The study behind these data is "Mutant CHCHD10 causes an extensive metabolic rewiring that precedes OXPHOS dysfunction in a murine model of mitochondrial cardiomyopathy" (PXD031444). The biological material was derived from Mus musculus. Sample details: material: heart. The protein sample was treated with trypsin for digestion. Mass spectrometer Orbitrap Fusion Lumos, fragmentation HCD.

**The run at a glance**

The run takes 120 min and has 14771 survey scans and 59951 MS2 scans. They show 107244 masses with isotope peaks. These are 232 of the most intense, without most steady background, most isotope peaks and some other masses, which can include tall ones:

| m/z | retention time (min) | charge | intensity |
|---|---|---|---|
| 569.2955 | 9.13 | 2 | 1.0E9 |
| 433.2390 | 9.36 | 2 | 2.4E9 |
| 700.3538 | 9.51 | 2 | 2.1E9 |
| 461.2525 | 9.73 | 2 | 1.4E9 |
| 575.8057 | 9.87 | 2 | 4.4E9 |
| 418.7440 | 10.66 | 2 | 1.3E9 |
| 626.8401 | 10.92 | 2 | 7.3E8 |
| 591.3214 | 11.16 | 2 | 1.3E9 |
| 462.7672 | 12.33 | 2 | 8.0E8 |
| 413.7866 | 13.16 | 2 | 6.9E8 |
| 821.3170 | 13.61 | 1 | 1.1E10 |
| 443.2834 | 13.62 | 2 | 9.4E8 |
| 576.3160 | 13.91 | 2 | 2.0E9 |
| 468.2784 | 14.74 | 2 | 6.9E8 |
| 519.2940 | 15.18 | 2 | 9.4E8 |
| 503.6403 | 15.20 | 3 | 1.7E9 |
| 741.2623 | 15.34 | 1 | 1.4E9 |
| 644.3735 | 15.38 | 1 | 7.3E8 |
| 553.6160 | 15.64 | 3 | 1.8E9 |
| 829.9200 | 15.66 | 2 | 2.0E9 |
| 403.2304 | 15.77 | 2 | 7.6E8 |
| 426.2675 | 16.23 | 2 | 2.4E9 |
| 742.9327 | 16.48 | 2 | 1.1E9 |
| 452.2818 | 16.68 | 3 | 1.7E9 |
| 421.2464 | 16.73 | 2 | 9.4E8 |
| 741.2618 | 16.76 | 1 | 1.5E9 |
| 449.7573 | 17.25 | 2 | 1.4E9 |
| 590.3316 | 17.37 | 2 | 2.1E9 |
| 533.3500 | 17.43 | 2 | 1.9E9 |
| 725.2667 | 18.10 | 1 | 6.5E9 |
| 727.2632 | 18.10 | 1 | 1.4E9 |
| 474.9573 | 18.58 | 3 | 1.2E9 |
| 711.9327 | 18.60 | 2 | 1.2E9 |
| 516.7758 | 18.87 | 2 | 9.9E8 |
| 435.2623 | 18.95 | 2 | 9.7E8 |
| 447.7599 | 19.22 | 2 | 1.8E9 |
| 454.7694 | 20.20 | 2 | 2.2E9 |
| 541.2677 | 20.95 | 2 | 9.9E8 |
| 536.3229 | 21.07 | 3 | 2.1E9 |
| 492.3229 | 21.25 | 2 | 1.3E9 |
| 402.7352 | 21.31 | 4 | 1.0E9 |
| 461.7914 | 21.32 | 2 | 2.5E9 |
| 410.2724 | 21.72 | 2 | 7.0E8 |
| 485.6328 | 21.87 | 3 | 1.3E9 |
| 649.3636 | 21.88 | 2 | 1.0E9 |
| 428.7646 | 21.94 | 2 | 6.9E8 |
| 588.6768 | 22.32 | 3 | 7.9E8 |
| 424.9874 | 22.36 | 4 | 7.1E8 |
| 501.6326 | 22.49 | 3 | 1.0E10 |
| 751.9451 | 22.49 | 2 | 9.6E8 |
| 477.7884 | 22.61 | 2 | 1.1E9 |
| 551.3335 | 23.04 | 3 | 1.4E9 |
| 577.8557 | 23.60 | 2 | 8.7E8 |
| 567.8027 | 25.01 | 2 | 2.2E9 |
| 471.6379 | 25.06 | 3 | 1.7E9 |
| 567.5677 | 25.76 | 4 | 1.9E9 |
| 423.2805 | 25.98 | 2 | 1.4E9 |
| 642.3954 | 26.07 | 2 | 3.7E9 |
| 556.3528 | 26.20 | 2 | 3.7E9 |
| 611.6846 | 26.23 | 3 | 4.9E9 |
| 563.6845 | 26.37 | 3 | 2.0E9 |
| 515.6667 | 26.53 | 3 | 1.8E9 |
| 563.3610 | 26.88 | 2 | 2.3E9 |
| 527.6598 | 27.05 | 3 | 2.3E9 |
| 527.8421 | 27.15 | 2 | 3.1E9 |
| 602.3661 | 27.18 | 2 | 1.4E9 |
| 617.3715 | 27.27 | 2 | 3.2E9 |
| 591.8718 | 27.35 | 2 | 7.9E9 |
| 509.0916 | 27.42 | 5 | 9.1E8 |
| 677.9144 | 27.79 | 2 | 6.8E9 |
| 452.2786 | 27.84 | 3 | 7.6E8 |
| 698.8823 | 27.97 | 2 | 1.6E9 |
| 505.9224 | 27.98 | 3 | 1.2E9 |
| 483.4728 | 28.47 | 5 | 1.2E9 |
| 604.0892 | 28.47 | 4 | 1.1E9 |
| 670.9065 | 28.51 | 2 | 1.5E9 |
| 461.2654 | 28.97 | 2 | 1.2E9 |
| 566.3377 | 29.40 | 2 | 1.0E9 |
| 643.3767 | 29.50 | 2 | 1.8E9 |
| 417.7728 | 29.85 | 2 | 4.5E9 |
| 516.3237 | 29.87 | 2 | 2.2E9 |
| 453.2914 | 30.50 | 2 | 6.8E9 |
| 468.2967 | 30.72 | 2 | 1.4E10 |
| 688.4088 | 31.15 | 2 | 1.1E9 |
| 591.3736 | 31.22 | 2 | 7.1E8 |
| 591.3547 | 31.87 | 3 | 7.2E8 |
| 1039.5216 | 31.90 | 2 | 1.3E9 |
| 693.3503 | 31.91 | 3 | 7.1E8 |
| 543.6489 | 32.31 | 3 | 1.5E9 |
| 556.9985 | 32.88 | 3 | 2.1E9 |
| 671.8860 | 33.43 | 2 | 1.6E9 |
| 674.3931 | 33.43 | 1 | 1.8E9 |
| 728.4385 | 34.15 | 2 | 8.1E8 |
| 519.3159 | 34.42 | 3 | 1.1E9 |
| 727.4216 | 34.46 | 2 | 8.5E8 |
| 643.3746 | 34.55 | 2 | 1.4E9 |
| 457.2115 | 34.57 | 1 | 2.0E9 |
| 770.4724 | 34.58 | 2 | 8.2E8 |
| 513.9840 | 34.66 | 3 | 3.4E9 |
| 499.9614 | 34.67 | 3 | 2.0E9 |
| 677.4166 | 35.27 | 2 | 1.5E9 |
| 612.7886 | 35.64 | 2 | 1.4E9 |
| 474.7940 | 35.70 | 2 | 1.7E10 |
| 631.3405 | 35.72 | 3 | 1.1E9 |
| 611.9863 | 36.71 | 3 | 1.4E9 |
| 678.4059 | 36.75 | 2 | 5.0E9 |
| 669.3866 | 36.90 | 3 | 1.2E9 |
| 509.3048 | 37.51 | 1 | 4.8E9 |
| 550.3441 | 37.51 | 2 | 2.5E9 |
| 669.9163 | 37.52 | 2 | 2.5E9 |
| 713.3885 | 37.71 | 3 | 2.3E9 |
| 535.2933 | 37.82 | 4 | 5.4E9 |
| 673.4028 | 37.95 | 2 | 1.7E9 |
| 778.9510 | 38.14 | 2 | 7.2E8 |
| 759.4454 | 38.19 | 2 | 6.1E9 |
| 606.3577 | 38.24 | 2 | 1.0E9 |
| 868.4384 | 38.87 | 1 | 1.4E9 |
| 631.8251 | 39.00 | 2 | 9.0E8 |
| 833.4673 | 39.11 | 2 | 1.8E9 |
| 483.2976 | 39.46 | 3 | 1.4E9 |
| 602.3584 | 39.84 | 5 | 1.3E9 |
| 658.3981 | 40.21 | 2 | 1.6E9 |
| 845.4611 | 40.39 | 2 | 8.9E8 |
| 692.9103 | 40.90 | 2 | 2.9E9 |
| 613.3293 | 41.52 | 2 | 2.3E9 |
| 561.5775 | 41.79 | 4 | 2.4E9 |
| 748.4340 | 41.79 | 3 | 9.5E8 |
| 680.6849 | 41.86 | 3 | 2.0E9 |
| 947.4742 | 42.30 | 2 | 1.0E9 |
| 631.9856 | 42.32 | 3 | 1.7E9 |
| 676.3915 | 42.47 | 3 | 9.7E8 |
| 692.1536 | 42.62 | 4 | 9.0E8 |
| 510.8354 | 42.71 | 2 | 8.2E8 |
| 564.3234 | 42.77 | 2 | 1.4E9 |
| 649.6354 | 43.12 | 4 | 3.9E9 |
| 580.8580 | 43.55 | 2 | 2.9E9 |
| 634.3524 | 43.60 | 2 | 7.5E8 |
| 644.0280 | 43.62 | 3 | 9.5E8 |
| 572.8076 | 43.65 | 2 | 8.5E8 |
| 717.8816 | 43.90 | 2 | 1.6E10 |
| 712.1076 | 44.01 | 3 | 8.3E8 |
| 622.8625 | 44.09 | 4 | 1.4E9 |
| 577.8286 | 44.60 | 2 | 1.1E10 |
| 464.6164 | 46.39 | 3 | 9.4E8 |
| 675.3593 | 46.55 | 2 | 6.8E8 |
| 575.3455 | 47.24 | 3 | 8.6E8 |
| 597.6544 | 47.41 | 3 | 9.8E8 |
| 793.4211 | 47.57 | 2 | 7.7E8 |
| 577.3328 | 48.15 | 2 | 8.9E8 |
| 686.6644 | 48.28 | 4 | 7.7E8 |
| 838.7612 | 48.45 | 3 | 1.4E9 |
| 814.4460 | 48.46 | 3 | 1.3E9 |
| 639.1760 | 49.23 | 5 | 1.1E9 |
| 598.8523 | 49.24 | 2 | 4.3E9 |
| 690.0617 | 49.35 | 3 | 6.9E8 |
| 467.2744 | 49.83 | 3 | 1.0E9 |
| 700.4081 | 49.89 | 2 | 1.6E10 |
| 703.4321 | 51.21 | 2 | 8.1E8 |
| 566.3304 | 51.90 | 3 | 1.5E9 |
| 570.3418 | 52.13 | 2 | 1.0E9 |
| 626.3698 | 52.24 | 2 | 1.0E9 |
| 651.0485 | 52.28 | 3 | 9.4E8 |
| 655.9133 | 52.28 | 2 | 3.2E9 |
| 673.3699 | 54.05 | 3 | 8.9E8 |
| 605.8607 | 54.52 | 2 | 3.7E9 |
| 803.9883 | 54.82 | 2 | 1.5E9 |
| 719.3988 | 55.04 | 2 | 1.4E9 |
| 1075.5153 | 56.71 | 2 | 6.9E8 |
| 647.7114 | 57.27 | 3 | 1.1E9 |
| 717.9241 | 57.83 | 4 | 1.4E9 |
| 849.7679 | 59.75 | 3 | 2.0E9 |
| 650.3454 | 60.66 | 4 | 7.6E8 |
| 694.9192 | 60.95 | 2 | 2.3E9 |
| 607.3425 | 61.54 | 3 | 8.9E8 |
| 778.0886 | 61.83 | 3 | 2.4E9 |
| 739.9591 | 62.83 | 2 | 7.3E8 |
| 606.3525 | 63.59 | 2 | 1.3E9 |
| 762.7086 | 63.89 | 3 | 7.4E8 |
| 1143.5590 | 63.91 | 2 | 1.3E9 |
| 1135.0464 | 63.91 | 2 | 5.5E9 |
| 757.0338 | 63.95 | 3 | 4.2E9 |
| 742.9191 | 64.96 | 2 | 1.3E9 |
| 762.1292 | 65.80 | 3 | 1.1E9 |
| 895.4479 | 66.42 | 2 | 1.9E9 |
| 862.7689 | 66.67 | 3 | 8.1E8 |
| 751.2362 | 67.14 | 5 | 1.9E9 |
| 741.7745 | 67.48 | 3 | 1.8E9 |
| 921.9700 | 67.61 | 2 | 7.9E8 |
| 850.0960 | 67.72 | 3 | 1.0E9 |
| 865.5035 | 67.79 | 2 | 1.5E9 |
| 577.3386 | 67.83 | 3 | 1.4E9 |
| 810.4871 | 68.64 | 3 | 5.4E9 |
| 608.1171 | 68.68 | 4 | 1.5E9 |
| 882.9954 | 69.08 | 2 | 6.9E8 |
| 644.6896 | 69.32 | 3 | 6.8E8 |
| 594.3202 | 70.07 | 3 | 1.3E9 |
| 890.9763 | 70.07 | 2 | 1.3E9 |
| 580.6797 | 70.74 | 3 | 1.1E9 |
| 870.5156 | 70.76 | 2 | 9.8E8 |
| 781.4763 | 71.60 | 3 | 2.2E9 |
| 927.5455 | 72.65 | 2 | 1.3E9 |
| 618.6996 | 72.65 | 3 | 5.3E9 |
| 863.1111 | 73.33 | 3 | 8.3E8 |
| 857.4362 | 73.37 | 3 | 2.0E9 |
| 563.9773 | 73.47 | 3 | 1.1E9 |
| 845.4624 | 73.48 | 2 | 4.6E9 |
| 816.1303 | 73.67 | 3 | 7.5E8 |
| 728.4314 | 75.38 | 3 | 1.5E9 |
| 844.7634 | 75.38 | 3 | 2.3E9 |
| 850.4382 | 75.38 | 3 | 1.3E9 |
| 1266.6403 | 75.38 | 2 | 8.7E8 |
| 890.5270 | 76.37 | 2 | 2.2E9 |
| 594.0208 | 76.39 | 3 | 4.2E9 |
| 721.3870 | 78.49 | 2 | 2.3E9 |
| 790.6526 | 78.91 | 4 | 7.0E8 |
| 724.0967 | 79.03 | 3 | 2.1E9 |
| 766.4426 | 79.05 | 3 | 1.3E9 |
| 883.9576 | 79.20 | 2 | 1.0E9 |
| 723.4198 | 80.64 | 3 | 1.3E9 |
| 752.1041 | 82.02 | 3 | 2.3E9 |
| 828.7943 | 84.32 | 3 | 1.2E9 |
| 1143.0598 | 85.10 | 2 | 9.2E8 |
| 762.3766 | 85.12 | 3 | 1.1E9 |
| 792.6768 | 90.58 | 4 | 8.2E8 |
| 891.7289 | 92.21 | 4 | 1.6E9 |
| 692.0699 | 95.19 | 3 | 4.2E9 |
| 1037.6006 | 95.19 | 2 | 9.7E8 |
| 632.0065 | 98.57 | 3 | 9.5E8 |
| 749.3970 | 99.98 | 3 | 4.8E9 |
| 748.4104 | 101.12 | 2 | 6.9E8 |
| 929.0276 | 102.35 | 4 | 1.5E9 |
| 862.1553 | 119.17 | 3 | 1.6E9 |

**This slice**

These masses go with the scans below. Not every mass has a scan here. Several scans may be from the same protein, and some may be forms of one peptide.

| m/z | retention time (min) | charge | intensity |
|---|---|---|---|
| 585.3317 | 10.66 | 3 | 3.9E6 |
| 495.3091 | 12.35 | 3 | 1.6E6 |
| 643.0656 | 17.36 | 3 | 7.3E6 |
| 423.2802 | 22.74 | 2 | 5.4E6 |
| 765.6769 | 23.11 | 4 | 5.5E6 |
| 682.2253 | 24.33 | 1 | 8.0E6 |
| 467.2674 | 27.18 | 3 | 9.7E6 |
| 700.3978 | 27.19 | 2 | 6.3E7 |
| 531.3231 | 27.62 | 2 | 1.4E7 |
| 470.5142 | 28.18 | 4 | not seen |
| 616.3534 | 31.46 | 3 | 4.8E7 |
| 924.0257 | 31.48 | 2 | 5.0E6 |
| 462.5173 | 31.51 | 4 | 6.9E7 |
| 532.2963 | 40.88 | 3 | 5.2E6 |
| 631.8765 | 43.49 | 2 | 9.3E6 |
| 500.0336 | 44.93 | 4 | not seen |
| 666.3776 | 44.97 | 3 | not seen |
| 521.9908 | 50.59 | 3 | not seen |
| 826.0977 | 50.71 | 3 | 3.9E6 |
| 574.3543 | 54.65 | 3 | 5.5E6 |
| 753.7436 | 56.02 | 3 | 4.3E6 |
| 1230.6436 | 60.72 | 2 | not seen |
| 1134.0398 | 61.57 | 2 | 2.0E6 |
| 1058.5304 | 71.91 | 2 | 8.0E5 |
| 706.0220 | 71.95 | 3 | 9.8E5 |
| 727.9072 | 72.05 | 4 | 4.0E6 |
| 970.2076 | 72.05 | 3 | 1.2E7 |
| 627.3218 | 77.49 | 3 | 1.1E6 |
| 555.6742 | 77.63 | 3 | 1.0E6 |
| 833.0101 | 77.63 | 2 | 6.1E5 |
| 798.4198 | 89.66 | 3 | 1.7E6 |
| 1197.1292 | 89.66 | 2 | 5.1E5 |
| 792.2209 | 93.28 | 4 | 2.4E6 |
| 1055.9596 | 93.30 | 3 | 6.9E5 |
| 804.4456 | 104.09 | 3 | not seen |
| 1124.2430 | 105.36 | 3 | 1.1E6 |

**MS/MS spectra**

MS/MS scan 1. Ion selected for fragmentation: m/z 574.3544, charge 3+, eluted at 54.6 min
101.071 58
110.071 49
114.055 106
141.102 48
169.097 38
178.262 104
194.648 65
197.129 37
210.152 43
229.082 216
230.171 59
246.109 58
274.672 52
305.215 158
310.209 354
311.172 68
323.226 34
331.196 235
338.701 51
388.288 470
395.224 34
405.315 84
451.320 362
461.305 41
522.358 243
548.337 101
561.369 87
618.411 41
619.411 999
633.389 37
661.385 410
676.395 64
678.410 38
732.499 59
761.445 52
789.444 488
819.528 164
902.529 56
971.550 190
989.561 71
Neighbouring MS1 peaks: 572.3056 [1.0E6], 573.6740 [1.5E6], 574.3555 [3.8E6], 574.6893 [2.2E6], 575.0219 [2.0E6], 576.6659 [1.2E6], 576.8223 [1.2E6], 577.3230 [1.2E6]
Best candidate: [Acetyl]-ADK[TMTpro]QISLPAK[TMTpro]
Est. probability: 0.99
Protein: Mitochondrial glutamate carrier 1 (Slc25a22, Q9D6M3)
Fragment matches: [(619.411, "y3"), (789.444, "b4"), (661.385, "b3"), (451.320, "y1"), (310.209, "y3^2+"), (522.358, "y2"), (331.196, "b3^2+"), (229.082, "b2"), (971.550, "b6-H2O"), (819.528, "y5"), (305.215, "intact tag"), (114.055, "b1"), (548.337, "internal DK[TMTpro]"), (561.369, "internal K[TMTpro]Q"), (989.561, "b6"), (676.395, "internal DK[TMTpro]Q"), (732.499, "y4"), (101.071, "Q immonium"), (902.529, "b5"), (761.445, "a4"), (141.102, "internal PA-CO"), (169.097, "internal PA"), (633.389, "a3"), (395.224, "b4^2+")]

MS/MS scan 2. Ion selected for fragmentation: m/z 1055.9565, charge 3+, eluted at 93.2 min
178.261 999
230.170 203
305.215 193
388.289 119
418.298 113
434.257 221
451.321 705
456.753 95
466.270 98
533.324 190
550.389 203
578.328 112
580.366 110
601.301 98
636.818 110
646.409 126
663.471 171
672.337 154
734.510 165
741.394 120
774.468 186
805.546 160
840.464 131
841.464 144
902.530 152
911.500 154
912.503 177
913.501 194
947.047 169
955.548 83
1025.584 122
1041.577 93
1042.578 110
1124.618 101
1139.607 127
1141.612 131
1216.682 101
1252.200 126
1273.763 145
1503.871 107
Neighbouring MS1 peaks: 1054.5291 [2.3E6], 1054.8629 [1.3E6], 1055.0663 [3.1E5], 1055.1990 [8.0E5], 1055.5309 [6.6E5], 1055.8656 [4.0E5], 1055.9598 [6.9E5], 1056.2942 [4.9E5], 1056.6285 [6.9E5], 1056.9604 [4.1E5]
Best candidate: [TMTpro]-EVLQQLETQK[TMTpro]SPEELAALVK[TMTpro]
Est. probability: 0.99
Protein: Geranylgeranyl transferase type-2 subunit alpha (Rabggta, Q9JHK4)
Fragment matches: [(451.321, "y1"), (434.257, "b1"), (550.389, "y2"), (305.215, "intact tag"), (533.324, "b2"), (774.468, "b4"), (663.471, "y3"), (947.047, "b11^2+"), (734.510, "y4"), (805.546, "y5"), (902.530, "b5"), (1273.763, "y9"), (646.409, "b3"), (1252.200, "b17^2+"), (1124.618, "b14^2+"), (1216.682, "b16^2+")]

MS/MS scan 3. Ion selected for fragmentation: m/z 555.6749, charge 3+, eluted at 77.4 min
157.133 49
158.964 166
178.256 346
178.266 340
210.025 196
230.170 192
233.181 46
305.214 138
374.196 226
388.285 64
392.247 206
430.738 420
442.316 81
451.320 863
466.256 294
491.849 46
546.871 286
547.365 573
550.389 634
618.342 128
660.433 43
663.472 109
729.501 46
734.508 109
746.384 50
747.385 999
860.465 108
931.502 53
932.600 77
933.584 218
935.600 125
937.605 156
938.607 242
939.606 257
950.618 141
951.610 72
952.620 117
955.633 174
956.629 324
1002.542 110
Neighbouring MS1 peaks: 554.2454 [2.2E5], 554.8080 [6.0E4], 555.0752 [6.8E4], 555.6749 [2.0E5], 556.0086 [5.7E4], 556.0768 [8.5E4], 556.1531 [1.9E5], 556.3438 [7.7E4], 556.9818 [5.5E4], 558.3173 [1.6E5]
Against scan 2, the neutral mass is about 1500.84 Da lighter. The peaks in common include scan 2's y1, y2, y3 and y4.
Best candidate: [TMTpro]-SPEELAALVK[TMTpro]
Est. probability: 0.99
Protein: Geranylgeranyl transferase type-2 subunit alpha (Rabggta, Q9JHK4)
Fragment matches: [(747.385, "b4"), (451.320, "y1"), (550.389, "y2"), (392.247, "b1"), (305.214, "intact tag"), (618.342, "b3"), (1002.542, "b7"), (663.472, "y3"), (734.508, "y4"), (860.465, "b5"), (931.502, "b6")]

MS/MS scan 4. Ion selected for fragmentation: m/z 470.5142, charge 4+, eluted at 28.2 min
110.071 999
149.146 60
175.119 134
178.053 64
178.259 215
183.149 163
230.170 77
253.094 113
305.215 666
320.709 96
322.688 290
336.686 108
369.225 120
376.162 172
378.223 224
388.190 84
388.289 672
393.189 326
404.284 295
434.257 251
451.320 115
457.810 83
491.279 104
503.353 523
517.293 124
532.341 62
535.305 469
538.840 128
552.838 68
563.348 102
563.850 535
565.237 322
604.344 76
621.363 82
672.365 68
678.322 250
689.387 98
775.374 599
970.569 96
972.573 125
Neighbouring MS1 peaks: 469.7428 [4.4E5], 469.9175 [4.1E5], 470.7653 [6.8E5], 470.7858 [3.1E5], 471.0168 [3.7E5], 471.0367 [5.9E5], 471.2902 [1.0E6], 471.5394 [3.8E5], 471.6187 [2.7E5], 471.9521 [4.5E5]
Best candidate: [TMTpro]-ETHK[TMTpro]PLGDW[Dioxidation]R
Est. probability: 0.90
Protein: Delta-1-pyrroline-5-carboxylate dehydrogenase, mitochondrial (Aldh4a1, Q8CHT0)
Fragment matches: [(110.071, "H immonium"), (305.215, "intact tag"), (775.374, "y6"), (535.305, "b2"), (393.189, "y2"), (565.237, "y4"), (434.257, "b1"), (678.322, "y5"), (376.162, "y2-NH3"), (175.119, "y1"), (517.293, "b2-H2O"), (336.686, "b3^2+"), (388.190, "y6^2+"), (604.344, "y7^2+"), (552.838, "b4^2+"), (672.365, "b3")]

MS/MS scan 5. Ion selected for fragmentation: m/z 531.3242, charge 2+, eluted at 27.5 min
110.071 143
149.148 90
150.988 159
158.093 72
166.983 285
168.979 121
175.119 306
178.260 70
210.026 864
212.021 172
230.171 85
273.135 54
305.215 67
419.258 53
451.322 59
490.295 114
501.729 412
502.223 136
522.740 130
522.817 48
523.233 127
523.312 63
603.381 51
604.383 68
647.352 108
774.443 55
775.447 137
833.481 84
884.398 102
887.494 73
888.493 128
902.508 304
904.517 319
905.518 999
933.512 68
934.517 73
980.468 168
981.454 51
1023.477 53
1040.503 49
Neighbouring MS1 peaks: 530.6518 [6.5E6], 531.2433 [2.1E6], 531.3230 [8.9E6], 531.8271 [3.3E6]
Best candidate: [TMTpro]-NALNGIR
Est. probability: 0.90
Protein: RNA-binding protein with multiple splicing (Rbpms, Q9WVB0) (or a close relative)
Fragment matches: [(175.119, "y1"), (490.295, "b2"), (158.093, "y1-NH3"), (305.215, "intact tag"), (774.443, "b5"), (419.258, "b1"), (603.381, "b3")]

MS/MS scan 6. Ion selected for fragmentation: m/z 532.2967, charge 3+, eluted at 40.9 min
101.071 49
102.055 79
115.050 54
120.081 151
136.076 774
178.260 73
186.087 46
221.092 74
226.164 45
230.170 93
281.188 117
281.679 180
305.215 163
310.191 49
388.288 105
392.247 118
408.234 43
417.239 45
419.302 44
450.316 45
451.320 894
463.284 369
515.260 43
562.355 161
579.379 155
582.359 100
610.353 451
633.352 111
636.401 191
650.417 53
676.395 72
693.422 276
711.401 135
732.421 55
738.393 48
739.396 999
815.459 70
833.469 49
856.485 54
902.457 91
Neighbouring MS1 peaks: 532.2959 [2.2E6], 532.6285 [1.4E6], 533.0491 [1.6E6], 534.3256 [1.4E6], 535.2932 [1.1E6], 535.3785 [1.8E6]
Best candidate: [TMTpro]-SAFEYGGQK[TMTpro]
Est. probability: 0.99
Protein: Delta-1-pyrroline-5-carboxylate dehydrogenase, mitochondrial (Aldh4a1, Q8CHT0)
Fragment matches: [(739.396, "b4"), (451.320, "y1"), (136.076, "Y immonium"), (610.353, "b3"), (463.284, "b2"), (693.422, "y4"), (636.401, "y3"), (281.679, "y2-NH3^2+"), (305.215, "intact tag"), (562.355, "y2-NH3"), (579.379, "y2"), (120.081, "F immonium"), (711.401, "a4"), (392.247, "b1"), (582.359, "a3"), (902.457, "b5"), (102.055, "E immonium"), (221.092, "internal YG"), (676.395, "y4-NH3"), (856.485, "y5"), (115.050, "internal GG"), (310.191, "y3-NH3^2+"), (101.071, "Q immonium"), (186.087, "internal GQ"), (226.164, "y1^2+")]
Another precursor seems to contribute: [TMTpro]-EQAVTLAQK[TMTpro] (3+, m/z 532.66): b3 633.352, y3 650.417, b4 732.421, b5 833.469

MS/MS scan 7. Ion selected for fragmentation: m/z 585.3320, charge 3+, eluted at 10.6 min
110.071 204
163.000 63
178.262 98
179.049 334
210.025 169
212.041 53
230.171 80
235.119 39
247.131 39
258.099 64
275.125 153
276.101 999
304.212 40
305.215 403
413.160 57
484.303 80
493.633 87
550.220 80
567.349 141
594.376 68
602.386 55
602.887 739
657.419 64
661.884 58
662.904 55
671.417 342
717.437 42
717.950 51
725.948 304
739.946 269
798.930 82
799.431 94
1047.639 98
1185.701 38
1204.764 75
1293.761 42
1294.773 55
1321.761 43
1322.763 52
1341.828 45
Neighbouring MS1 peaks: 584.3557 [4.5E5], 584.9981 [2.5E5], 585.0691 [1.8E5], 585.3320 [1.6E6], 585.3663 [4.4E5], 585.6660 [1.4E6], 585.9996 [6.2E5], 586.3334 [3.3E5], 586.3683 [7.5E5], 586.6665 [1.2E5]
Best candidate: [TMTpro]-K[TMTpro]RVPDHHPC[Carbamidomethyl]
Est. probability: 0.99
Protein: T-complex protein 1 subunit beta (Cct2, P80314)
Fragment matches: [(276.101, "y2"), (602.887, "b5^2+"), (305.215, "intact tag"), (671.417, "b6^2+"), (179.049, "y1"), (739.946, "b7^2+"), (110.071, "H immonium"), (275.125, "internal HH"), (550.220, "y4"), (1204.764, "b5"), (594.376, "b5-NH3^2+"), (413.160, "y3"), (662.904, "b6-NH3^2+"), (1341.828, "b6"), (235.119, "internal HP"), (247.131, "internal HH-CO")]

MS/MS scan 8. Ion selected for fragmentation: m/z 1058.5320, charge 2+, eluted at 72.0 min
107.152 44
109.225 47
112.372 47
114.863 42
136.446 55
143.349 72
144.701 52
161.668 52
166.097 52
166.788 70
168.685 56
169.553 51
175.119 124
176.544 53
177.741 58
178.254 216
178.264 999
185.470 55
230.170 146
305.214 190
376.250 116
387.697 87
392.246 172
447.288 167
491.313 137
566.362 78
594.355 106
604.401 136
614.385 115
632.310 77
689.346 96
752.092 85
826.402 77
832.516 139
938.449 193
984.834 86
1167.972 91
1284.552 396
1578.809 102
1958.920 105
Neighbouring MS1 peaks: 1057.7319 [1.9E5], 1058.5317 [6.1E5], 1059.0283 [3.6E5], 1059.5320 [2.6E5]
Best candidate: [TMTpro]-SVLLDC[Carbamidomethyl]GEGTFGQLC[Carbamidomethyl]R
Est. probability: 0.90
Protein: Zinc phosphodiesterase ELAC protein 2 (Elac2, Q80Y81)
Fragment matches: [(1284.552, "y11"), (938.449, "y8"), (305.214, "intact tag"), (392.246, "b1"), (832.516, "b5"), (491.313, "b2"), (604.401, "b3"), (175.119, "y1")]

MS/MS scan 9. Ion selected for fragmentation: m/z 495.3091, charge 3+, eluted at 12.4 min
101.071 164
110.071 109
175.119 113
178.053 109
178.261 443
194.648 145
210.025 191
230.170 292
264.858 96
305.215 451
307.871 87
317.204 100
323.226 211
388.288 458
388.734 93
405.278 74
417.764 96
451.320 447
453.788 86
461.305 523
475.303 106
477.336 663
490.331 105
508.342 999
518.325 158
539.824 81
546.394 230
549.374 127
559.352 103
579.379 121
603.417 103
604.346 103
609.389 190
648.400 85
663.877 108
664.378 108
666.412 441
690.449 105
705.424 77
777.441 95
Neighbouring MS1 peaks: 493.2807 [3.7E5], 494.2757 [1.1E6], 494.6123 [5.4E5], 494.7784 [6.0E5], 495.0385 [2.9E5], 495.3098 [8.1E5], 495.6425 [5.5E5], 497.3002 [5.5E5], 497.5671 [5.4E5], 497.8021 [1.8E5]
Best candidate: LK[TMTpro]GSQGTGK[TMTpro]
Est. probability: 0.99
Protein: ATP-dependent 6-phosphofructokinase, platelet type (Pfkp, Q9WUA3)
Fragment matches: [(508.342, "y2"), (305.215, "intact tag"), (451.320, "y1"), (666.412, "y4"), (546.394, "b2"), (609.389, "y3"), (101.071, "Q immonium"), (490.331, "y2-H2O"), (690.449, "b4"), (603.417, "b3"), (777.441, "y5-NH3"), (388.734, "y5-H2O^2+"), (648.400, "y4-H2O"), (705.424, "internal K[TMTpro]GSQ")]

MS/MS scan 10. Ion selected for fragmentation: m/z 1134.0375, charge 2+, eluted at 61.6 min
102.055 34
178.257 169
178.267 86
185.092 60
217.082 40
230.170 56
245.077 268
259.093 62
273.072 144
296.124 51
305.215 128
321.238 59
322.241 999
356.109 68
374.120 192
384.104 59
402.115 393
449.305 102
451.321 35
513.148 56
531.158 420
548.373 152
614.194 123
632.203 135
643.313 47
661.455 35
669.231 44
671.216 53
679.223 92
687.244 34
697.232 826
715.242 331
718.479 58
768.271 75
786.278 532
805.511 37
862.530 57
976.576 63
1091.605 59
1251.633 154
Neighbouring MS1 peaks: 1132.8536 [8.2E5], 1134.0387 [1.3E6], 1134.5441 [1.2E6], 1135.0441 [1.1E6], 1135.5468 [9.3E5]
Best candidate: unidentified

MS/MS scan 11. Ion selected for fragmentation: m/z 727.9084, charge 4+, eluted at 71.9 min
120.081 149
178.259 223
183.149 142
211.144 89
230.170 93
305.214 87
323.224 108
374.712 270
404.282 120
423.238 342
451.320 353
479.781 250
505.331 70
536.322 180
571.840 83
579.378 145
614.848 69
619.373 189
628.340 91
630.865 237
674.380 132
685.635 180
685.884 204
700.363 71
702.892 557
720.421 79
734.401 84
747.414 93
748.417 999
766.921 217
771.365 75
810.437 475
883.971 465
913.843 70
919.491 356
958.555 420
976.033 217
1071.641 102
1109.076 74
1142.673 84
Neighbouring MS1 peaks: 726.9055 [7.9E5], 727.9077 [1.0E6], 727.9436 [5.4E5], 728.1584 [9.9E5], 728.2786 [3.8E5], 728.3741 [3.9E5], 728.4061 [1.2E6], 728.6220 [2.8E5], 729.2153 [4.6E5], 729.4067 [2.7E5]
Best candidate: [TMTpro]-VTNEPILAFSQGSPERDALQK[TMTpro]
Est. probability: 0.99
Protein: Delta-1-pyrroline-5-carboxylate dehydrogenase, mitochondrial (Aldh4a1, Q8CHT0)
Fragment matches: [(748.417, "b4"), (702.892, "y10^2+"), (810.437, "y12^2+"), (883.971, "y13^2+"), (958.555, "b6"), (919.491, "y14^2+"), (451.320, "y1"), (630.865, "y8^2+"), (766.921, "y11^2+"), (976.033, "y15^2+"), (619.373, "b3"), (120.081, "F immonium"), (579.378, "y2"), (183.149, "internal PI-CO"), (674.380, "y9^2+"), (404.282, "b1"), (1071.641, "b7"), (211.144, "internal PI"), (305.214, "intact tag"), (1142.673, "b8"), (720.421, "a4"), (1109.076, "b18^2+"), (505.331, "b2")]

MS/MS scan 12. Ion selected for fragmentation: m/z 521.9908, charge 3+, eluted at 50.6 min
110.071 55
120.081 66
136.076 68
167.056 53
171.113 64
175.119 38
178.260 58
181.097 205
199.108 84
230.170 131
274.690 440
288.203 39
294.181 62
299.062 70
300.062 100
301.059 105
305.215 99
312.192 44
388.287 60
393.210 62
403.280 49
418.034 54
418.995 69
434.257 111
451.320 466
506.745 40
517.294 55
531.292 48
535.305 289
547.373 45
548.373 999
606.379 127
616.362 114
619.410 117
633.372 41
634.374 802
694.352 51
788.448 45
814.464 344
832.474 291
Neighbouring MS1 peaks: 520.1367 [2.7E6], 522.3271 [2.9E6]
Best candidate: [TMTpro]-ETVPTLAPK[TMTpro]
Est. probability: 0.99
Protein: PEST proteolytic signal-containing nuclear protein (Pcnp, Q6P8I4)
Fragment matches: [(548.373, "y2"), (634.374, "b3"), (451.320, "y1"), (274.690, "y2^2+"), (814.464, "b5-H2O"), (832.474, "b5"), (535.305, "b2"), (181.097, "internal PT-H2O"), (606.379, "a3"), (619.410, "y3"), (616.362, "b3-H2O"), (434.257, "b1"), (305.215, "intact tag"), (199.108, "internal PT"), (171.113, "internal PT-CO"), (294.181, "internal PTL-H2O"), (517.294, "b2-H2O"), (312.192, "internal PTL")]

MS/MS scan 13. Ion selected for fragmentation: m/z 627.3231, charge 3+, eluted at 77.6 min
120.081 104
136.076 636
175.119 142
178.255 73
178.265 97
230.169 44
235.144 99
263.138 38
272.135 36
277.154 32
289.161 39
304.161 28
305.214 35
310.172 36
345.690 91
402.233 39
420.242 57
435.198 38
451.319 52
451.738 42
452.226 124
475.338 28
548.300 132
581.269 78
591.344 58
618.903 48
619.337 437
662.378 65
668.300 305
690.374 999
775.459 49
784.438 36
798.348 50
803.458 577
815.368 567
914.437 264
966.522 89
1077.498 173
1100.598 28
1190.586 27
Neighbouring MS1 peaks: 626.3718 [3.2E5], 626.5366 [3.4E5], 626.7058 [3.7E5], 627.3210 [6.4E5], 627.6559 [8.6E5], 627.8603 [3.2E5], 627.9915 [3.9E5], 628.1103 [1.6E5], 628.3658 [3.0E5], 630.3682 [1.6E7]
Best candidate: [TMTpro]-DAGAALYVFSEYNR
Est. probability: 0.99
Protein: Zinc phosphodiesterase ELAC protein 2 (Elac2, Q80Y81)
Fragment matches: [(690.374, "b5"), (136.076, "Y immonium"), (803.458, "b6"), (815.368, "y6"), (619.337, "b4"), (668.300, "y5"), (914.437, "y7"), (1077.498, "y8"), (175.119, "y1"), (548.300, "b3"), (452.226, "y3"), (120.081, "F immonium"), (235.144, "internal YV-CO"), (966.522, "b7"), (581.269, "y4"), (662.378, "a5"), (591.344, "a4"), (420.242, "b1"), (798.348, "y6-NH3"), (775.459, "a6"), (289.161, "y2"), (263.138, "internal YV"), (435.198, "y3-NH3"), (272.135, "y2-NH3"), (305.214, "intact tag"), (277.154, "internal LY"), (1190.586, "y9")]

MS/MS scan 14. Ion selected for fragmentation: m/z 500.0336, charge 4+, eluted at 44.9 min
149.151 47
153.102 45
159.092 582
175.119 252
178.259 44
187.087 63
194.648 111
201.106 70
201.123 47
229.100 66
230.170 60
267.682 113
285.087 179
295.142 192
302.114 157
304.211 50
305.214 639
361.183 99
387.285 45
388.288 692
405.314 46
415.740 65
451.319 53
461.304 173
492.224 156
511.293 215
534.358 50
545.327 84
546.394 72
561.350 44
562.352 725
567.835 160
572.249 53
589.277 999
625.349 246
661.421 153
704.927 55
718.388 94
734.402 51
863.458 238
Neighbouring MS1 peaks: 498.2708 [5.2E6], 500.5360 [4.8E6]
Best candidate: K[TMTpro]EWDLK[TMTpro]PMADR
Est. probability: 0.99
Protein: Delta-1-pyrroline-5-carboxylate dehydrogenase, mitochondrial (Aldh4a1, Q8CHT0)
Fragment matches: [(589.277, "y5"), (562.352, "b2"), (305.214, "intact tag"), (159.092, "W immonium"), (175.119, "y1"), (625.349, "y8^2+"), (863.458, "b4"), (511.293, "y6^2+"), (295.142, "y5^2+"), (567.835, "y7^2+"), (302.114, "internal WD"), (492.224, "y4"), (661.421, "internal DLK[TMTpro]"), (361.183, "y3"), (718.388, "y9^2+"), (545.327, "b2-NH3"), (546.394, "internal LK[TMTpro]"), (201.106, "internal PM-CO"), (229.100, "internal PM"), (704.927, "b6^2+"), (572.249, "y5-NH3"), (534.358, "a2"), (405.314, "a1")]

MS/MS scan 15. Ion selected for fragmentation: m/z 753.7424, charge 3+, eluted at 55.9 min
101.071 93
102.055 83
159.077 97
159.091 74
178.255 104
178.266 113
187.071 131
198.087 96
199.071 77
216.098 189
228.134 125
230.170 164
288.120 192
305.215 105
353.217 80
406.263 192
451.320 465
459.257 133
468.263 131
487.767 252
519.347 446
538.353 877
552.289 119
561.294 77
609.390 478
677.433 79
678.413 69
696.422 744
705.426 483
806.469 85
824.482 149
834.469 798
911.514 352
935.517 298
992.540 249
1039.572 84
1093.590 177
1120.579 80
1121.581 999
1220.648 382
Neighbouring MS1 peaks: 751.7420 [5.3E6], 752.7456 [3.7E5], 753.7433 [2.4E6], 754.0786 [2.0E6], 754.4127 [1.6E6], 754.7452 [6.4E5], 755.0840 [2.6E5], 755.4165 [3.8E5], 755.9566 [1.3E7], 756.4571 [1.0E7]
Best candidate: [TMTpro]-TLWETGEVQSQSASK[TMTpro]
Est. probability: 0.99
Protein: Lymphocyte-specific protein 1 (Lsp1, P19973)
Fragment matches: [(1121.581, "b7"), (538.353, "y2"), (834.469, "b4"), (696.422, "y4"), (705.426, "b3"), (609.390, "y3"), (451.320, "y1"), (519.347, "b2"), (1220.648, "b8"), (911.514, "y6"), (935.517, "b5"), (992.540, "b6"), (288.120, "internal ETG"), (406.263, "b1"), (216.098, "internal QS"), (1093.590, "a7"), (824.482, "y5"), (187.071, "internal GE"), (228.134, "internal VQ"), (305.215, "intact tag"), (159.077, "internal TG"), (198.087, "internal QS-H2O"), (101.071, "Q immonium"), (806.469, "y5-H2O"), (1039.572, "y7"), (102.055, "E immonium"), (677.433, "a3"), (159.091, "W immonium"), (678.413, "y4-H2O")]

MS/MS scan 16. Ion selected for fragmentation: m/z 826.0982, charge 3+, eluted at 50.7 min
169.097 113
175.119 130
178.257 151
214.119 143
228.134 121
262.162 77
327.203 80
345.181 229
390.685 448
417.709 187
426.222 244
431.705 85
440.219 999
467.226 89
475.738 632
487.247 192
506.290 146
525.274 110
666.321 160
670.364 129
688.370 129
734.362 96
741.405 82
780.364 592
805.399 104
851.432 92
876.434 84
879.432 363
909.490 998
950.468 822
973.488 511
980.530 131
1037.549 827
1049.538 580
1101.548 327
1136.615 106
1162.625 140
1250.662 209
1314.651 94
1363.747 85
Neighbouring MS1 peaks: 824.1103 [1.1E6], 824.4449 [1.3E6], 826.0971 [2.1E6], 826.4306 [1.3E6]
Best candidate: [TMTpro]-SNC[Carbamidomethyl]NVAVINVGAPAAGM[Oxidation]NAAVR
Est. probability: 0.99
Protein: ATP-dependent 6-phosphofructokinase, platelet type (Pfkp, Q9WUA3)
Fragment matches: [(909.490, "y10-CH4SO"), (1037.549, "y12-CH4SO"), (950.468, "b6"), (780.364, "b4"), (1049.538, "b7"), (973.488, "y10"), (879.432, "b5"), (1101.548, "y12"), (1250.662, "y14-CH4SO"), (487.247, "y10^2+"), (666.321, "b3"), (506.290, "b2"), (214.119, "internal NV"), (1162.625, "b8"), (980.530, "y11-CH4SO"), (175.119, "y1"), (670.364, "y7-CH4SO"), (228.134, "internal IN"), (169.097, "internal AP"), (1136.615, "y13-CH4SO"), (805.399, "y8"), (734.362, "y7"), (1314.651, "y14"), (851.432, "a5"), (1363.747, "y15-CH4SO"), (876.434, "y9"), (741.405, "y8-CH4SO"), (327.203, "internal VIN")]

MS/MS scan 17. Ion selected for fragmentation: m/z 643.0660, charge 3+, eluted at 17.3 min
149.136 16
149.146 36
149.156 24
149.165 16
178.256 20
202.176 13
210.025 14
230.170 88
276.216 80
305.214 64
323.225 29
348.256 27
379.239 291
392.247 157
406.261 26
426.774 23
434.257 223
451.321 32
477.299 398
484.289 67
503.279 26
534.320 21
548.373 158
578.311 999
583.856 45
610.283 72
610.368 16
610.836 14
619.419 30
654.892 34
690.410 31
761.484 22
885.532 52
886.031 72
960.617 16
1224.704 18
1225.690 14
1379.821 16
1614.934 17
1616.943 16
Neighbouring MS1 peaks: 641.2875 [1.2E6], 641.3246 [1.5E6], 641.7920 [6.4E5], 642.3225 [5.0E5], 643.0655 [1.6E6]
Best candidate: [TMTpro]-K[TMTpro]LNESQAPK[TMTpro]
Est. probability: 0.90
Protein: Immunoglobulin G-binding protein A (spa, P38507, Staphylococcus aureus), a common contaminant
Fragment matches: [(548.373, "y2"), (305.214, "intact tag"), (654.892, "b6^2+"), (451.321, "y1"), (690.410, "b7^2+"), (1379.821, "b7")]

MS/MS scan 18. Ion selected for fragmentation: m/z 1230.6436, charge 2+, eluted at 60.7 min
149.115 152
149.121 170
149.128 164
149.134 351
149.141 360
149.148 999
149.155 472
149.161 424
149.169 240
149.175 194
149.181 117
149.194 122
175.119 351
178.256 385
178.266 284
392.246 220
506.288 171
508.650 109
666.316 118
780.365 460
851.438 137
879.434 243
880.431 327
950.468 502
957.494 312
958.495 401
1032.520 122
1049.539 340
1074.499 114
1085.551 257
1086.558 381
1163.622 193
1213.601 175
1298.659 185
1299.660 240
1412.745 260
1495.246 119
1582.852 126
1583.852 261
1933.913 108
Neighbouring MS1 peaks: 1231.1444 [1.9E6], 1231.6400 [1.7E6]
Against scan 16, this peptide measures about 16.00 Da lighter. Recurring here: scan 16's b2, b3, b4, b5, b6, b7 and y1. Moved by the same mass: that scan's y10 to 957.494, y12 to 1085.551, y14 to 1298.659.
Best candidate: [TMTpro]-SNC[Carbamidomethyl]NVAVINVGAPAAGMNAAVR
Est. probability: 0.99
Protein: ATP-dependent 6-phosphofructokinase, platelet type (Pfkp, Q9WUA3)
Fragment matches: [(950.468, "b6"), (780.365, "b4"), (175.119, "y1"), (1049.539, "b7"), (957.494, "y10"), (1085.551, "y12"), (879.434, "b5"), (1299.660, "y14 iso1"), (392.246, "b1"), (1298.659, "y14"), (506.288, "b2"), (851.438, "a5"), (1032.520, "b7-NH3"), (666.316, "b3")]

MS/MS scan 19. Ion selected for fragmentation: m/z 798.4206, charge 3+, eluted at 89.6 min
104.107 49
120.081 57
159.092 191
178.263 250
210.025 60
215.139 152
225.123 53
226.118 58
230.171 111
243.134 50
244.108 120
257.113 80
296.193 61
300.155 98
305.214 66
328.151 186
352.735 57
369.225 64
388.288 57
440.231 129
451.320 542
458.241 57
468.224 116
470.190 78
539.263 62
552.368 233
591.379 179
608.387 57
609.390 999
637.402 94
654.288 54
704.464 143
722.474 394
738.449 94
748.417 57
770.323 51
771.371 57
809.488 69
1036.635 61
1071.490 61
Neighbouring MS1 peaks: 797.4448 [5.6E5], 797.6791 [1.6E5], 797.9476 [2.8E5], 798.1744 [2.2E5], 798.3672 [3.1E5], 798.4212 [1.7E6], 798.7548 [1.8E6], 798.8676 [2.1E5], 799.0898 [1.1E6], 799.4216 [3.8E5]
Best candidate: EIGWADVGGWTGQGGSILGTK[TMTpro]
Est. probability: 0.90
Protein: ATP-dependent 6-phosphofructokinase, platelet type (Pfkp, Q9WUA3)
Fragment matches: [(609.390, "y3"), (451.320, "y1"), (722.474, "y4"), (552.368, "y2"), (159.092, "W immonium"), (591.379, "y3-H2O"), (215.139, "a2"), (704.464, "y4-H2O"), (244.108, "internal GW"), (468.224, "b4-H2O"), (300.155, "b3"), (305.214, "intact tag"), (539.263, "b5-H2O"), (296.193, "y3-H2O^2+"), (1036.635, "y8"), (1071.490, "b10"), (352.735, "y4-H2O^2+"), (771.371, "b7"), (654.288, "b6-H2O"), (225.123, "b2-H2O"), (243.134, "b2")]

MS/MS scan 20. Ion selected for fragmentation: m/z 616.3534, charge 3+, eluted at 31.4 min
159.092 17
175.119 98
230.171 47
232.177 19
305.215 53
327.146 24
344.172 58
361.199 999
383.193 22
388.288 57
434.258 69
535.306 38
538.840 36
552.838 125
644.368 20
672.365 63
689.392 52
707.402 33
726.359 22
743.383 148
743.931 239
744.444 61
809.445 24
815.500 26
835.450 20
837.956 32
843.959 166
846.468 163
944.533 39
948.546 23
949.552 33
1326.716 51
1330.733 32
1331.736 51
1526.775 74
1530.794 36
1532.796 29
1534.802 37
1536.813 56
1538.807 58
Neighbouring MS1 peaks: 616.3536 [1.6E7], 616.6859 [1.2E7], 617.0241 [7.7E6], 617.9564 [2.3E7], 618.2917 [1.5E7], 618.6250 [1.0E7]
Relative to scan 4, this peptide measures about 31.99 Da lighter. Recurring here: that scan's b1, b2, b3, b4^2+ and y1. Moved by the same mass: scan 4's y2 to 361.199, y6 to 743.383.
Best candidate: [TMTpro]-ETHK[TMTpro]PLGDWR
Est. probability: 0.99
Protein: Delta-1-pyrroline-5-carboxylate dehydrogenase, mitochondrial (Aldh4a1, Q8CHT0)
Fragment matches: [(361.199, "y2"), (743.931, "b8^2+"), (743.383, "y6"), (552.838, "b4^2+"), (175.119, "y1"), (434.258, "b1"), (672.365, "b3"), (344.172, "y2-NH3"), (305.215, "intact tag"), (535.306, "b2"), (707.402, "y9^2+"), (726.359, "y6-NH3"), (383.193, "internal PLGD"), (644.368, "a3"), (159.092, "W immonium")]

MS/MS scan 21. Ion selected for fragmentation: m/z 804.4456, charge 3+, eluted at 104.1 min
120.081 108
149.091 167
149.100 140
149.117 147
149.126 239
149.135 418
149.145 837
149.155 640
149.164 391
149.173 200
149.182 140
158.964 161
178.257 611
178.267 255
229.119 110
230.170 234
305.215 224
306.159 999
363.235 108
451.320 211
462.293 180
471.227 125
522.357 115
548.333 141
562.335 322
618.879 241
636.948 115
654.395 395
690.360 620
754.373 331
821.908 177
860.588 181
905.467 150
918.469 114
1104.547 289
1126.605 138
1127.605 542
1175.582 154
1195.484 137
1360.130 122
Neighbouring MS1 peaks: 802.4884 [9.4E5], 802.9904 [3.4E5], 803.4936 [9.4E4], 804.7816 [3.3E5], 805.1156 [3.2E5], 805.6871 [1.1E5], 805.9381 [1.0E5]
Best candidate: [TMTpro]-AK[TMTpro]DAELAWIDGVLDMR
Est. probability: 0.90
Protein: Cleavage and polyadenylation specificity factor subunit 2 (Cpsf2, O35218)
Fragment matches: [(306.159, "y2"), (690.360, "y6"), (654.395, "b7^2+"), (562.335, "b5^2+"), (1104.547, "y9"), (618.879, "b6^2+"), (305.215, "intact tag"), (462.293, "b3^2+"), (1175.582, "y10"), (918.469, "y8")]

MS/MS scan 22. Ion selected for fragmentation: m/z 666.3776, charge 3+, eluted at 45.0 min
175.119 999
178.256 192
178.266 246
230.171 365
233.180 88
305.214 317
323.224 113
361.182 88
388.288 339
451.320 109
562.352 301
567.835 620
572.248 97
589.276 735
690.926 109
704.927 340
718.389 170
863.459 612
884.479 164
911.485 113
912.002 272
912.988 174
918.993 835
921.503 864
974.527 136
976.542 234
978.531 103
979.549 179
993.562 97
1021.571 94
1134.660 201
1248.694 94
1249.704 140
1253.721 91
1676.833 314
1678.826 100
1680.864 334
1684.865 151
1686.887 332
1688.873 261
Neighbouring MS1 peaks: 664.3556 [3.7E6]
Same neutral mass as scan 14, at another charge and at about the same time. Recurring here: scan 14's b2, b4, b6^2+, y1, y3, y5, y7^2+ and y9^2+.
Best candidate: K[TMTpro]EWDLK[TMTpro]PMADR
Est. probability: 0.55
Next best: [TMTpro]-KEWDLK[TMTpro]PMADR (0.45)
Positional isomers that this scan does not fully resolve.
Protein: Delta-1-pyrroline-5-carboxylate dehydrogenase, mitochondrial (Aldh4a1, Q8CHT0)
Fragment matches, taking the likeliest candidate: [(175.119, "y1"), (589.276, "y5"), (567.835, "y7^2+"), (863.459, "b4"), (704.927, "b6^2+"), (305.214, "intact tag"), (562.352, "b2"), (912.002, "b10^2+"), (976.542, "b5"), (1134.660, "y7"), (718.389, "y9^2+"), (572.248, "y5-NH3"), (1021.571, "y6"), (361.182, "y3")]

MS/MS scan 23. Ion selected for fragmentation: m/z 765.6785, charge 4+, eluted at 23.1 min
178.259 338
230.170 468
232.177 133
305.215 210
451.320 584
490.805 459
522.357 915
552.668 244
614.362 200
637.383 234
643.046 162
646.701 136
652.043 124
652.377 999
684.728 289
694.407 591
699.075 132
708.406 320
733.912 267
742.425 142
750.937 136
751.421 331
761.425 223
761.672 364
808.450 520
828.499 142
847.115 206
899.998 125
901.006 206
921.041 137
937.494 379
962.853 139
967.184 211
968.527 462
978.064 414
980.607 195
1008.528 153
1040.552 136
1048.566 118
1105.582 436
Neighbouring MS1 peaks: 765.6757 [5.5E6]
Best candidate: [TMTpro]-GK[TMTpro]ADAGK[TMTpro]DANNPAENGDAK[TMTpro]
Est. probability: 0.98
Protein: Non-histone chromosomal protein HMG-17 (Hmgn2, P09602)
Fragment matches: [(652.377, "b11^3+"), (522.357, "y2"), (694.407, "y4"), (451.320, "y1"), (808.450, "y5"), (490.805, "b4^2+"), (1105.582, "y8"), (978.064, "b11^2+"), (937.494, "y6"), (761.672, "precursor-NH3^4+ iso1"), (751.421, "b14^3+"), (708.406, "b13^3+"), (684.728, "b12^3+"), (552.668, "b8^3+"), (637.383, "y3"), (761.425, "precursor-NH3^4+"), (305.215, "intact tag"), (614.362, "b10^3+"), (980.607, "b4"), (1008.528, "y7"), (828.499, "b8^2+"), (921.041, "b10^2+"), (1040.552, "y15^2+")]

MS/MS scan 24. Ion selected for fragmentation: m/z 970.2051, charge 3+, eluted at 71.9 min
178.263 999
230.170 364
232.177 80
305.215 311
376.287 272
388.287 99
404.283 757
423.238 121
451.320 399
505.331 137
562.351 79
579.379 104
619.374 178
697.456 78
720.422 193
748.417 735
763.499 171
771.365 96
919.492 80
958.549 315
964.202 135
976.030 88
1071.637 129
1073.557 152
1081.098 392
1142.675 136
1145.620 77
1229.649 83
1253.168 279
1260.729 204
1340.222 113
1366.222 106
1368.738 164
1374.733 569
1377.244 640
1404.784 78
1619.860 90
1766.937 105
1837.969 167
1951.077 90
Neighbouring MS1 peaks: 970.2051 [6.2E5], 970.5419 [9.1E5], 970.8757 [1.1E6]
The same neutral mass as scan 11, in a different charge state and at about the same time. Recurring here: that scan's b4, b6, b7, b8, y1, y2, y14^2+ and y15^2+.
Best candidate: [TMTpro]-VTNEPILAFSQGSPERDALQK[TMTpro]
Est. probability: 0.99
Protein: Delta-1-pyrroline-5-carboxylate dehydrogenase, mitochondrial (Aldh4a1, Q8CHT0)
Fragment matches: [(404.283, "b1"), (748.417, "b4"), (451.320, "y1"), (1081.098, "y17^2+"), (958.549, "b6"), (305.215, "intact tag"), (1253.168, "y20^2+"), (376.287, "a1"), (1260.729, "y8"), (720.422, "a4"), (619.374, "b3"), (763.499, "y4"), (1837.969, "y14"), (1073.557, "b17^2+"), (505.331, "b2"), (1142.675, "b8"), (964.202, "precursor-H2O^3+"), (1071.637, "b7"), (1766.937, "y13"), (579.379, "y2"), (1619.860, "y12"), (976.030, "y15^2+"), (1229.649, "b20^2+"), (919.492, "y14^2+"), (562.351, "y2-NH3"), (1404.784, "y10"), (1145.620, "y18^2+")]

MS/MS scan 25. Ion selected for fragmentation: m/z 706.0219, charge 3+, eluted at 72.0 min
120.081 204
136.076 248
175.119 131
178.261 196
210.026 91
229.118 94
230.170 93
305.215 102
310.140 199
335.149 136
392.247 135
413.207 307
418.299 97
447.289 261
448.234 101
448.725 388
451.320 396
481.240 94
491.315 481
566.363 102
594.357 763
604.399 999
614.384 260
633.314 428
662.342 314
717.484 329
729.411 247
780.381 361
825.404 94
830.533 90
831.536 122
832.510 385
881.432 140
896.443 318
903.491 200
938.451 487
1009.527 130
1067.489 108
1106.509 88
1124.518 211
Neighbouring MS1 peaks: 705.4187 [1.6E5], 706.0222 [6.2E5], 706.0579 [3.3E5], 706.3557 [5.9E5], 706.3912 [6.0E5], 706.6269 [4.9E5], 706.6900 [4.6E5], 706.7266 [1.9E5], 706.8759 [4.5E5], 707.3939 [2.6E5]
Same neutral mass as scan 8, in a different charge state and at about the same time. Recurring here: scan 8's b1, b2, b3, b5, y1 and y8.
Best candidate: [TMTpro]-SVLLDC[Carbamidomethyl]GEGTFGQLC[Carbamidomethyl]R
Est. probability: 0.99
Protein: Zinc phosphodiesterase ELAC protein 2 (Elac2, Q80Y81)
Fragment matches: [(604.399, "b3"), (938.451, "y8"), (491.315, "b2"), (633.314, "y5"), (832.510, "b5"), (780.381, "y6"), (717.484, "b4"), (1124.518, "y10"), (120.081, "F immonium"), (881.432, "y7"), (335.149, "y2"), (392.247, "b1"), (175.119, "y1"), (1067.489, "y9"), (305.215, "intact tag"), (448.234, "y3"), (229.118, "internal LD"), (1106.509, "y10-H2O")]

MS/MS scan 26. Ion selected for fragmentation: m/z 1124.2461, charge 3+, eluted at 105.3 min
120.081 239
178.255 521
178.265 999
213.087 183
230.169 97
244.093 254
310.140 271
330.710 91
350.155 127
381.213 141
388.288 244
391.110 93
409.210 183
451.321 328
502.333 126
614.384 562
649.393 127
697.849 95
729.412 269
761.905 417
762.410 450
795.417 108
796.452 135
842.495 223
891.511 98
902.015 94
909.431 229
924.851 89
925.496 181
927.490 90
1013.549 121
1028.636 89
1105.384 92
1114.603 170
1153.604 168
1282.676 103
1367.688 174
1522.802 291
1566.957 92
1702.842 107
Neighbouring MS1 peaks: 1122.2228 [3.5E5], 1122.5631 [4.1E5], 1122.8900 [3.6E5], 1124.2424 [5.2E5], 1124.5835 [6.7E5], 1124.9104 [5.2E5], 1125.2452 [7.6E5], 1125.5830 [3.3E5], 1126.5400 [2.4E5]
Best candidate: no confident match

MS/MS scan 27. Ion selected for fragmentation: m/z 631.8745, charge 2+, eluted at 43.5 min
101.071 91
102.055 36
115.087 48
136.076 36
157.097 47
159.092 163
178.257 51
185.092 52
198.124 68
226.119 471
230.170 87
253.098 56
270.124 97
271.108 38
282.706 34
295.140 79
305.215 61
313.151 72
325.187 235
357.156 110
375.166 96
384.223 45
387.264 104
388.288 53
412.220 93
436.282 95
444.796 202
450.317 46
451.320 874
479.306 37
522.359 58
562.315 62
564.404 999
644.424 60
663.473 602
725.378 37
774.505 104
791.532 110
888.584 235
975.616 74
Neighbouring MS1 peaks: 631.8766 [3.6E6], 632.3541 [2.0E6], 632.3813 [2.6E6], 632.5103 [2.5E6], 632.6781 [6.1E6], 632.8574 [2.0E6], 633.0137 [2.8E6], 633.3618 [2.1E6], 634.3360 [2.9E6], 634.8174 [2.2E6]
Best candidate: WTSPQVIK[TMTpro]
Est. probability: 0.99
Protein: Delta-1-pyrroline-5-carboxylate dehydrogenase, mitochondrial (Aldh4a1, Q8CHT0)
Fragment matches: [(564.404, "y2"), (451.320, "y1"), (663.473, "y3"), (226.119, "internal PQ"), (325.187, "internal PQV"), (888.584, "y5"), (444.796, "y5^2+"), (159.092, "W immonium"), (357.156, "b3-H2O"), (791.532, "y4"), (774.505, "y4-NH3"), (270.124, "b2-H2O"), (375.166, "b3"), (436.282, "y5-NH3^2+"), (412.220, "internal SPQV"), (101.071, "Q immonium"), (295.140, "internal SPQ-H2O"), (975.616, "y6"), (313.151, "internal SPQ"), (198.124, "internal PQ-CO"), (305.215, "intact tag"), (185.092, "internal SP"), (157.097, "internal SP-CO"), (479.306, "y6-H2O^2+")]

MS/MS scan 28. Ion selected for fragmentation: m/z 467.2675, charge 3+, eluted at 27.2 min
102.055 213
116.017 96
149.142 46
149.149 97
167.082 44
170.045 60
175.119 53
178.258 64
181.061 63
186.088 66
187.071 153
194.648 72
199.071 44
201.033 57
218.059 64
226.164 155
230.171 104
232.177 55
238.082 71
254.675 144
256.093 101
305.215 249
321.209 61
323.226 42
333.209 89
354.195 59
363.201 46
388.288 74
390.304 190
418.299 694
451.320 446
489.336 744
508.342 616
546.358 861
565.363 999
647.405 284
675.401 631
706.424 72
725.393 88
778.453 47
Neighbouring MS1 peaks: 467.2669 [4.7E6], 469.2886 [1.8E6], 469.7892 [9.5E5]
Best candidate: [TMTpro]-LAGEC[Carbamidomethyl]GGK[TMTpro]
Est. probability: 0.99
Protein: Delta-1-pyrroline-5-carboxylate dehydrogenase, mitochondrial (Aldh4a1, Q8CHT0)
Fragment matches: [(565.363, "y3"), (546.358, "b3"), (489.336, "b2"), (418.299, "b1"), (675.401, "b4"), (508.342, "y2"), (451.320, "y1"), (647.405, "a4"), (305.215, "intact tag"), (102.055, "E immonium"), (390.304, "a1"), (226.164, "y1^2+"), (187.071, "internal GE"), (254.675, "y2^2+"), (725.393, "y4"), (218.059, "internal C[Carbamidomethyl]G"), (363.201, "y4^2+")]

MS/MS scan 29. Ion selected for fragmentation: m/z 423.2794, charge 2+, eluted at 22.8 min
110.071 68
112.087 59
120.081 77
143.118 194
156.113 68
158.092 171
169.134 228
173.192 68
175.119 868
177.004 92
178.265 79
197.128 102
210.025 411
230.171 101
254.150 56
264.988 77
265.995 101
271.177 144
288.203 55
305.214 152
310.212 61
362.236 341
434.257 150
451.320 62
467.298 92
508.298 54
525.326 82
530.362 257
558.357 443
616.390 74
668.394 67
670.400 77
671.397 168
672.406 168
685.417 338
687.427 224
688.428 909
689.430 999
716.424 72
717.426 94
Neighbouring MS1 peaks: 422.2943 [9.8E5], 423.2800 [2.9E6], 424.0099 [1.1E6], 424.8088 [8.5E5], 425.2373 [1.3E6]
Best candidate: unidentified

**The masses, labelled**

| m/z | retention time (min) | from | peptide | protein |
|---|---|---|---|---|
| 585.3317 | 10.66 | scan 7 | [TMTpro]-K[TMTpro]RVPDHHPC[Carbamidomethyl] | Cct2 |
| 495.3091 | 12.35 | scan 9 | LK[TMTpro]GSQGTGK[TMTpro] | Pfkp |
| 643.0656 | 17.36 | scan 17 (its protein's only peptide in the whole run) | [TMTpro]-K[TMTpro]LNESQAPK[TMTpro] | spa of Staphylococcus aureus, a contaminant (rests on one peptide) |
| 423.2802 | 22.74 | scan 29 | unassigned | - |
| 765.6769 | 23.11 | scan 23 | [TMTpro]-GK[TMTpro]ADAGK[TMTpro]DANNPAENGDAK[TMTpro] | Hmgn2 |
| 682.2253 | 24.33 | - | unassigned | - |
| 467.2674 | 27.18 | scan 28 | [TMTpro]-LAGEC[Carbamidomethyl]GGK[TMTpro] | Aldh4a1 |
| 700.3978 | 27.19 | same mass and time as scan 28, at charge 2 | [TMTpro]-LAGEC[Carbamidomethyl]GGK[TMTpro] | Aldh4a1 |
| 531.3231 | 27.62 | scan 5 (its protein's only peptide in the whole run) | [TMTpro]-NALNGIR | Rbpms (or a close relative) (rests on one peptide) |
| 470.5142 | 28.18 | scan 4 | [TMTpro]-ETHK[TMTpro]PLGDW[Dioxidation]R | Aldh4a1 |
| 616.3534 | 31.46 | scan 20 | [TMTpro]-ETHK[TMTpro]PLGDWR | Aldh4a1 |
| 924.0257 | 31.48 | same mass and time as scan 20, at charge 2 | [TMTpro]-ETHK[TMTpro]PLGDWR | Aldh4a1 |
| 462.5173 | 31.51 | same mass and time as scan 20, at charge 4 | [TMTpro]-ETHK[TMTpro]PLGDWR | Aldh4a1 |
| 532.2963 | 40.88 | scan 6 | [TMTpro]-SAFEYGGQK[TMTpro] | Aldh4a1 |
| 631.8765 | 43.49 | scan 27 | WTSPQVIK[TMTpro] | Aldh4a1 |
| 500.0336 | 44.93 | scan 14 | K[TMTpro]EWDLK[TMTpro]PMADR | Aldh4a1 |
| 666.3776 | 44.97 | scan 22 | K[TMTpro]EWDLK[TMTpro]PMADR (site uncertain) | Aldh4a1 |
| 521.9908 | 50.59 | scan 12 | [TMTpro]-ETVPTLAPK[TMTpro] | Pcnp |
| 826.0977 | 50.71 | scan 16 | [TMTpro]-SNC[Carbamidomethyl]NVAVINVGAPAAGM[Oxidation]NAAVR | Pfkp |
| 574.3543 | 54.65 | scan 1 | [Acetyl]-ADK[TMTpro]QISLPAK[TMTpro] | Slc25a22 |
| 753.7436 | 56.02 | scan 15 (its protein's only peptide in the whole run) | [TMTpro]-TLWETGEVQSQSASK[TMTpro] | Lsp1 (rests on one peptide) |
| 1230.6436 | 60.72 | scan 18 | [TMTpro]-SNC[Carbamidomethyl]NVAVINVGAPAAGMNAAVR | Pfkp |
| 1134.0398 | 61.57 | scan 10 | unassigned | - |
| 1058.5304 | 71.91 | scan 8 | [TMTpro]-SVLLDC[Carbamidomethyl]GEGTFGQLC[Carbamidomethyl]R | Elac2 |
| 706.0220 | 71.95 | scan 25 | [TMTpro]-SVLLDC[Carbamidomethyl]GEGTFGQLC[Carbamidomethyl]R | Elac2 |
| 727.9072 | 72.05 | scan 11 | [TMTpro]-VTNEPILAFSQGSPERDALQK[TMTpro] | Aldh4a1 |
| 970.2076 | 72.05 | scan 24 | [TMTpro]-VTNEPILAFSQGSPERDALQK[TMTpro] | Aldh4a1 |
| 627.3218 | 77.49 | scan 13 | [TMTpro]-DAGAALYVFSEYNR | Elac2 |
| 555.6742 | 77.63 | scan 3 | [TMTpro]-SPEELAALVK[TMTpro] | Rabggta |
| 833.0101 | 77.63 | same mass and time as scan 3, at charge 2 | [TMTpro]-SPEELAALVK[TMTpro] | Rabggta |
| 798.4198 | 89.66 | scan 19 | EIGWADVGGWTGQGGSILGTK[TMTpro] | Pfkp |
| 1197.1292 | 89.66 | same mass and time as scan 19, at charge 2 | EIGWADVGGWTGQGGSILGTK[TMTpro] | Pfkp |
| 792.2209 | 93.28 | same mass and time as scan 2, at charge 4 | [TMTpro]-EVLQQLETQK[TMTpro]SPEELAALVK[TMTpro] | Rabggta |
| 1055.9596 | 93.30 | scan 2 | [TMTpro]-EVLQQLETQK[TMTpro]SPEELAALVK[TMTpro] | Rabggta |
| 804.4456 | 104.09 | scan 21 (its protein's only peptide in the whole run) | [TMTpro]-AK[TMTpro]DAELAWIDGVLDMR | Cpsf2 (rests on one peptide) |
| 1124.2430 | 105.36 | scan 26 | unassigned | - |

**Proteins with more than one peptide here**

- Scans 2 and 3: 2 peptides of Geranylgeranyl transferase type-2 subunit alpha (Rabggta, Q9JHK4). These scans cover residues 71-90 of its 567 residues.
- Scans 4, 6, 11, 14, 20, 22, 24, 27 and 28: 6 peptides of Delta-1-pyrroline-5-carboxylate dehydrogenase, mitochondrial (Aldh4a1, Q8CHT0). These scans cover residues 31-51, 113-123, 310-317, 338-346 and 540-557 of its 562 residues.
- Scans 8, 13 and 25: 2 peptides of Zinc phosphodiesterase ELAC protein 2 (Elac2, Q80Y81). These scans cover residues 61-74 and 507-522 of its 831 residues.
- Scans 9, 16, 18 and 19: 3 peptides of ATP-dependent 6-phosphofructokinase, platelet type (Pfkp, Q9WUA3). These scans cover residues 408-429, 459-479 and 700-708 of its 784 residues.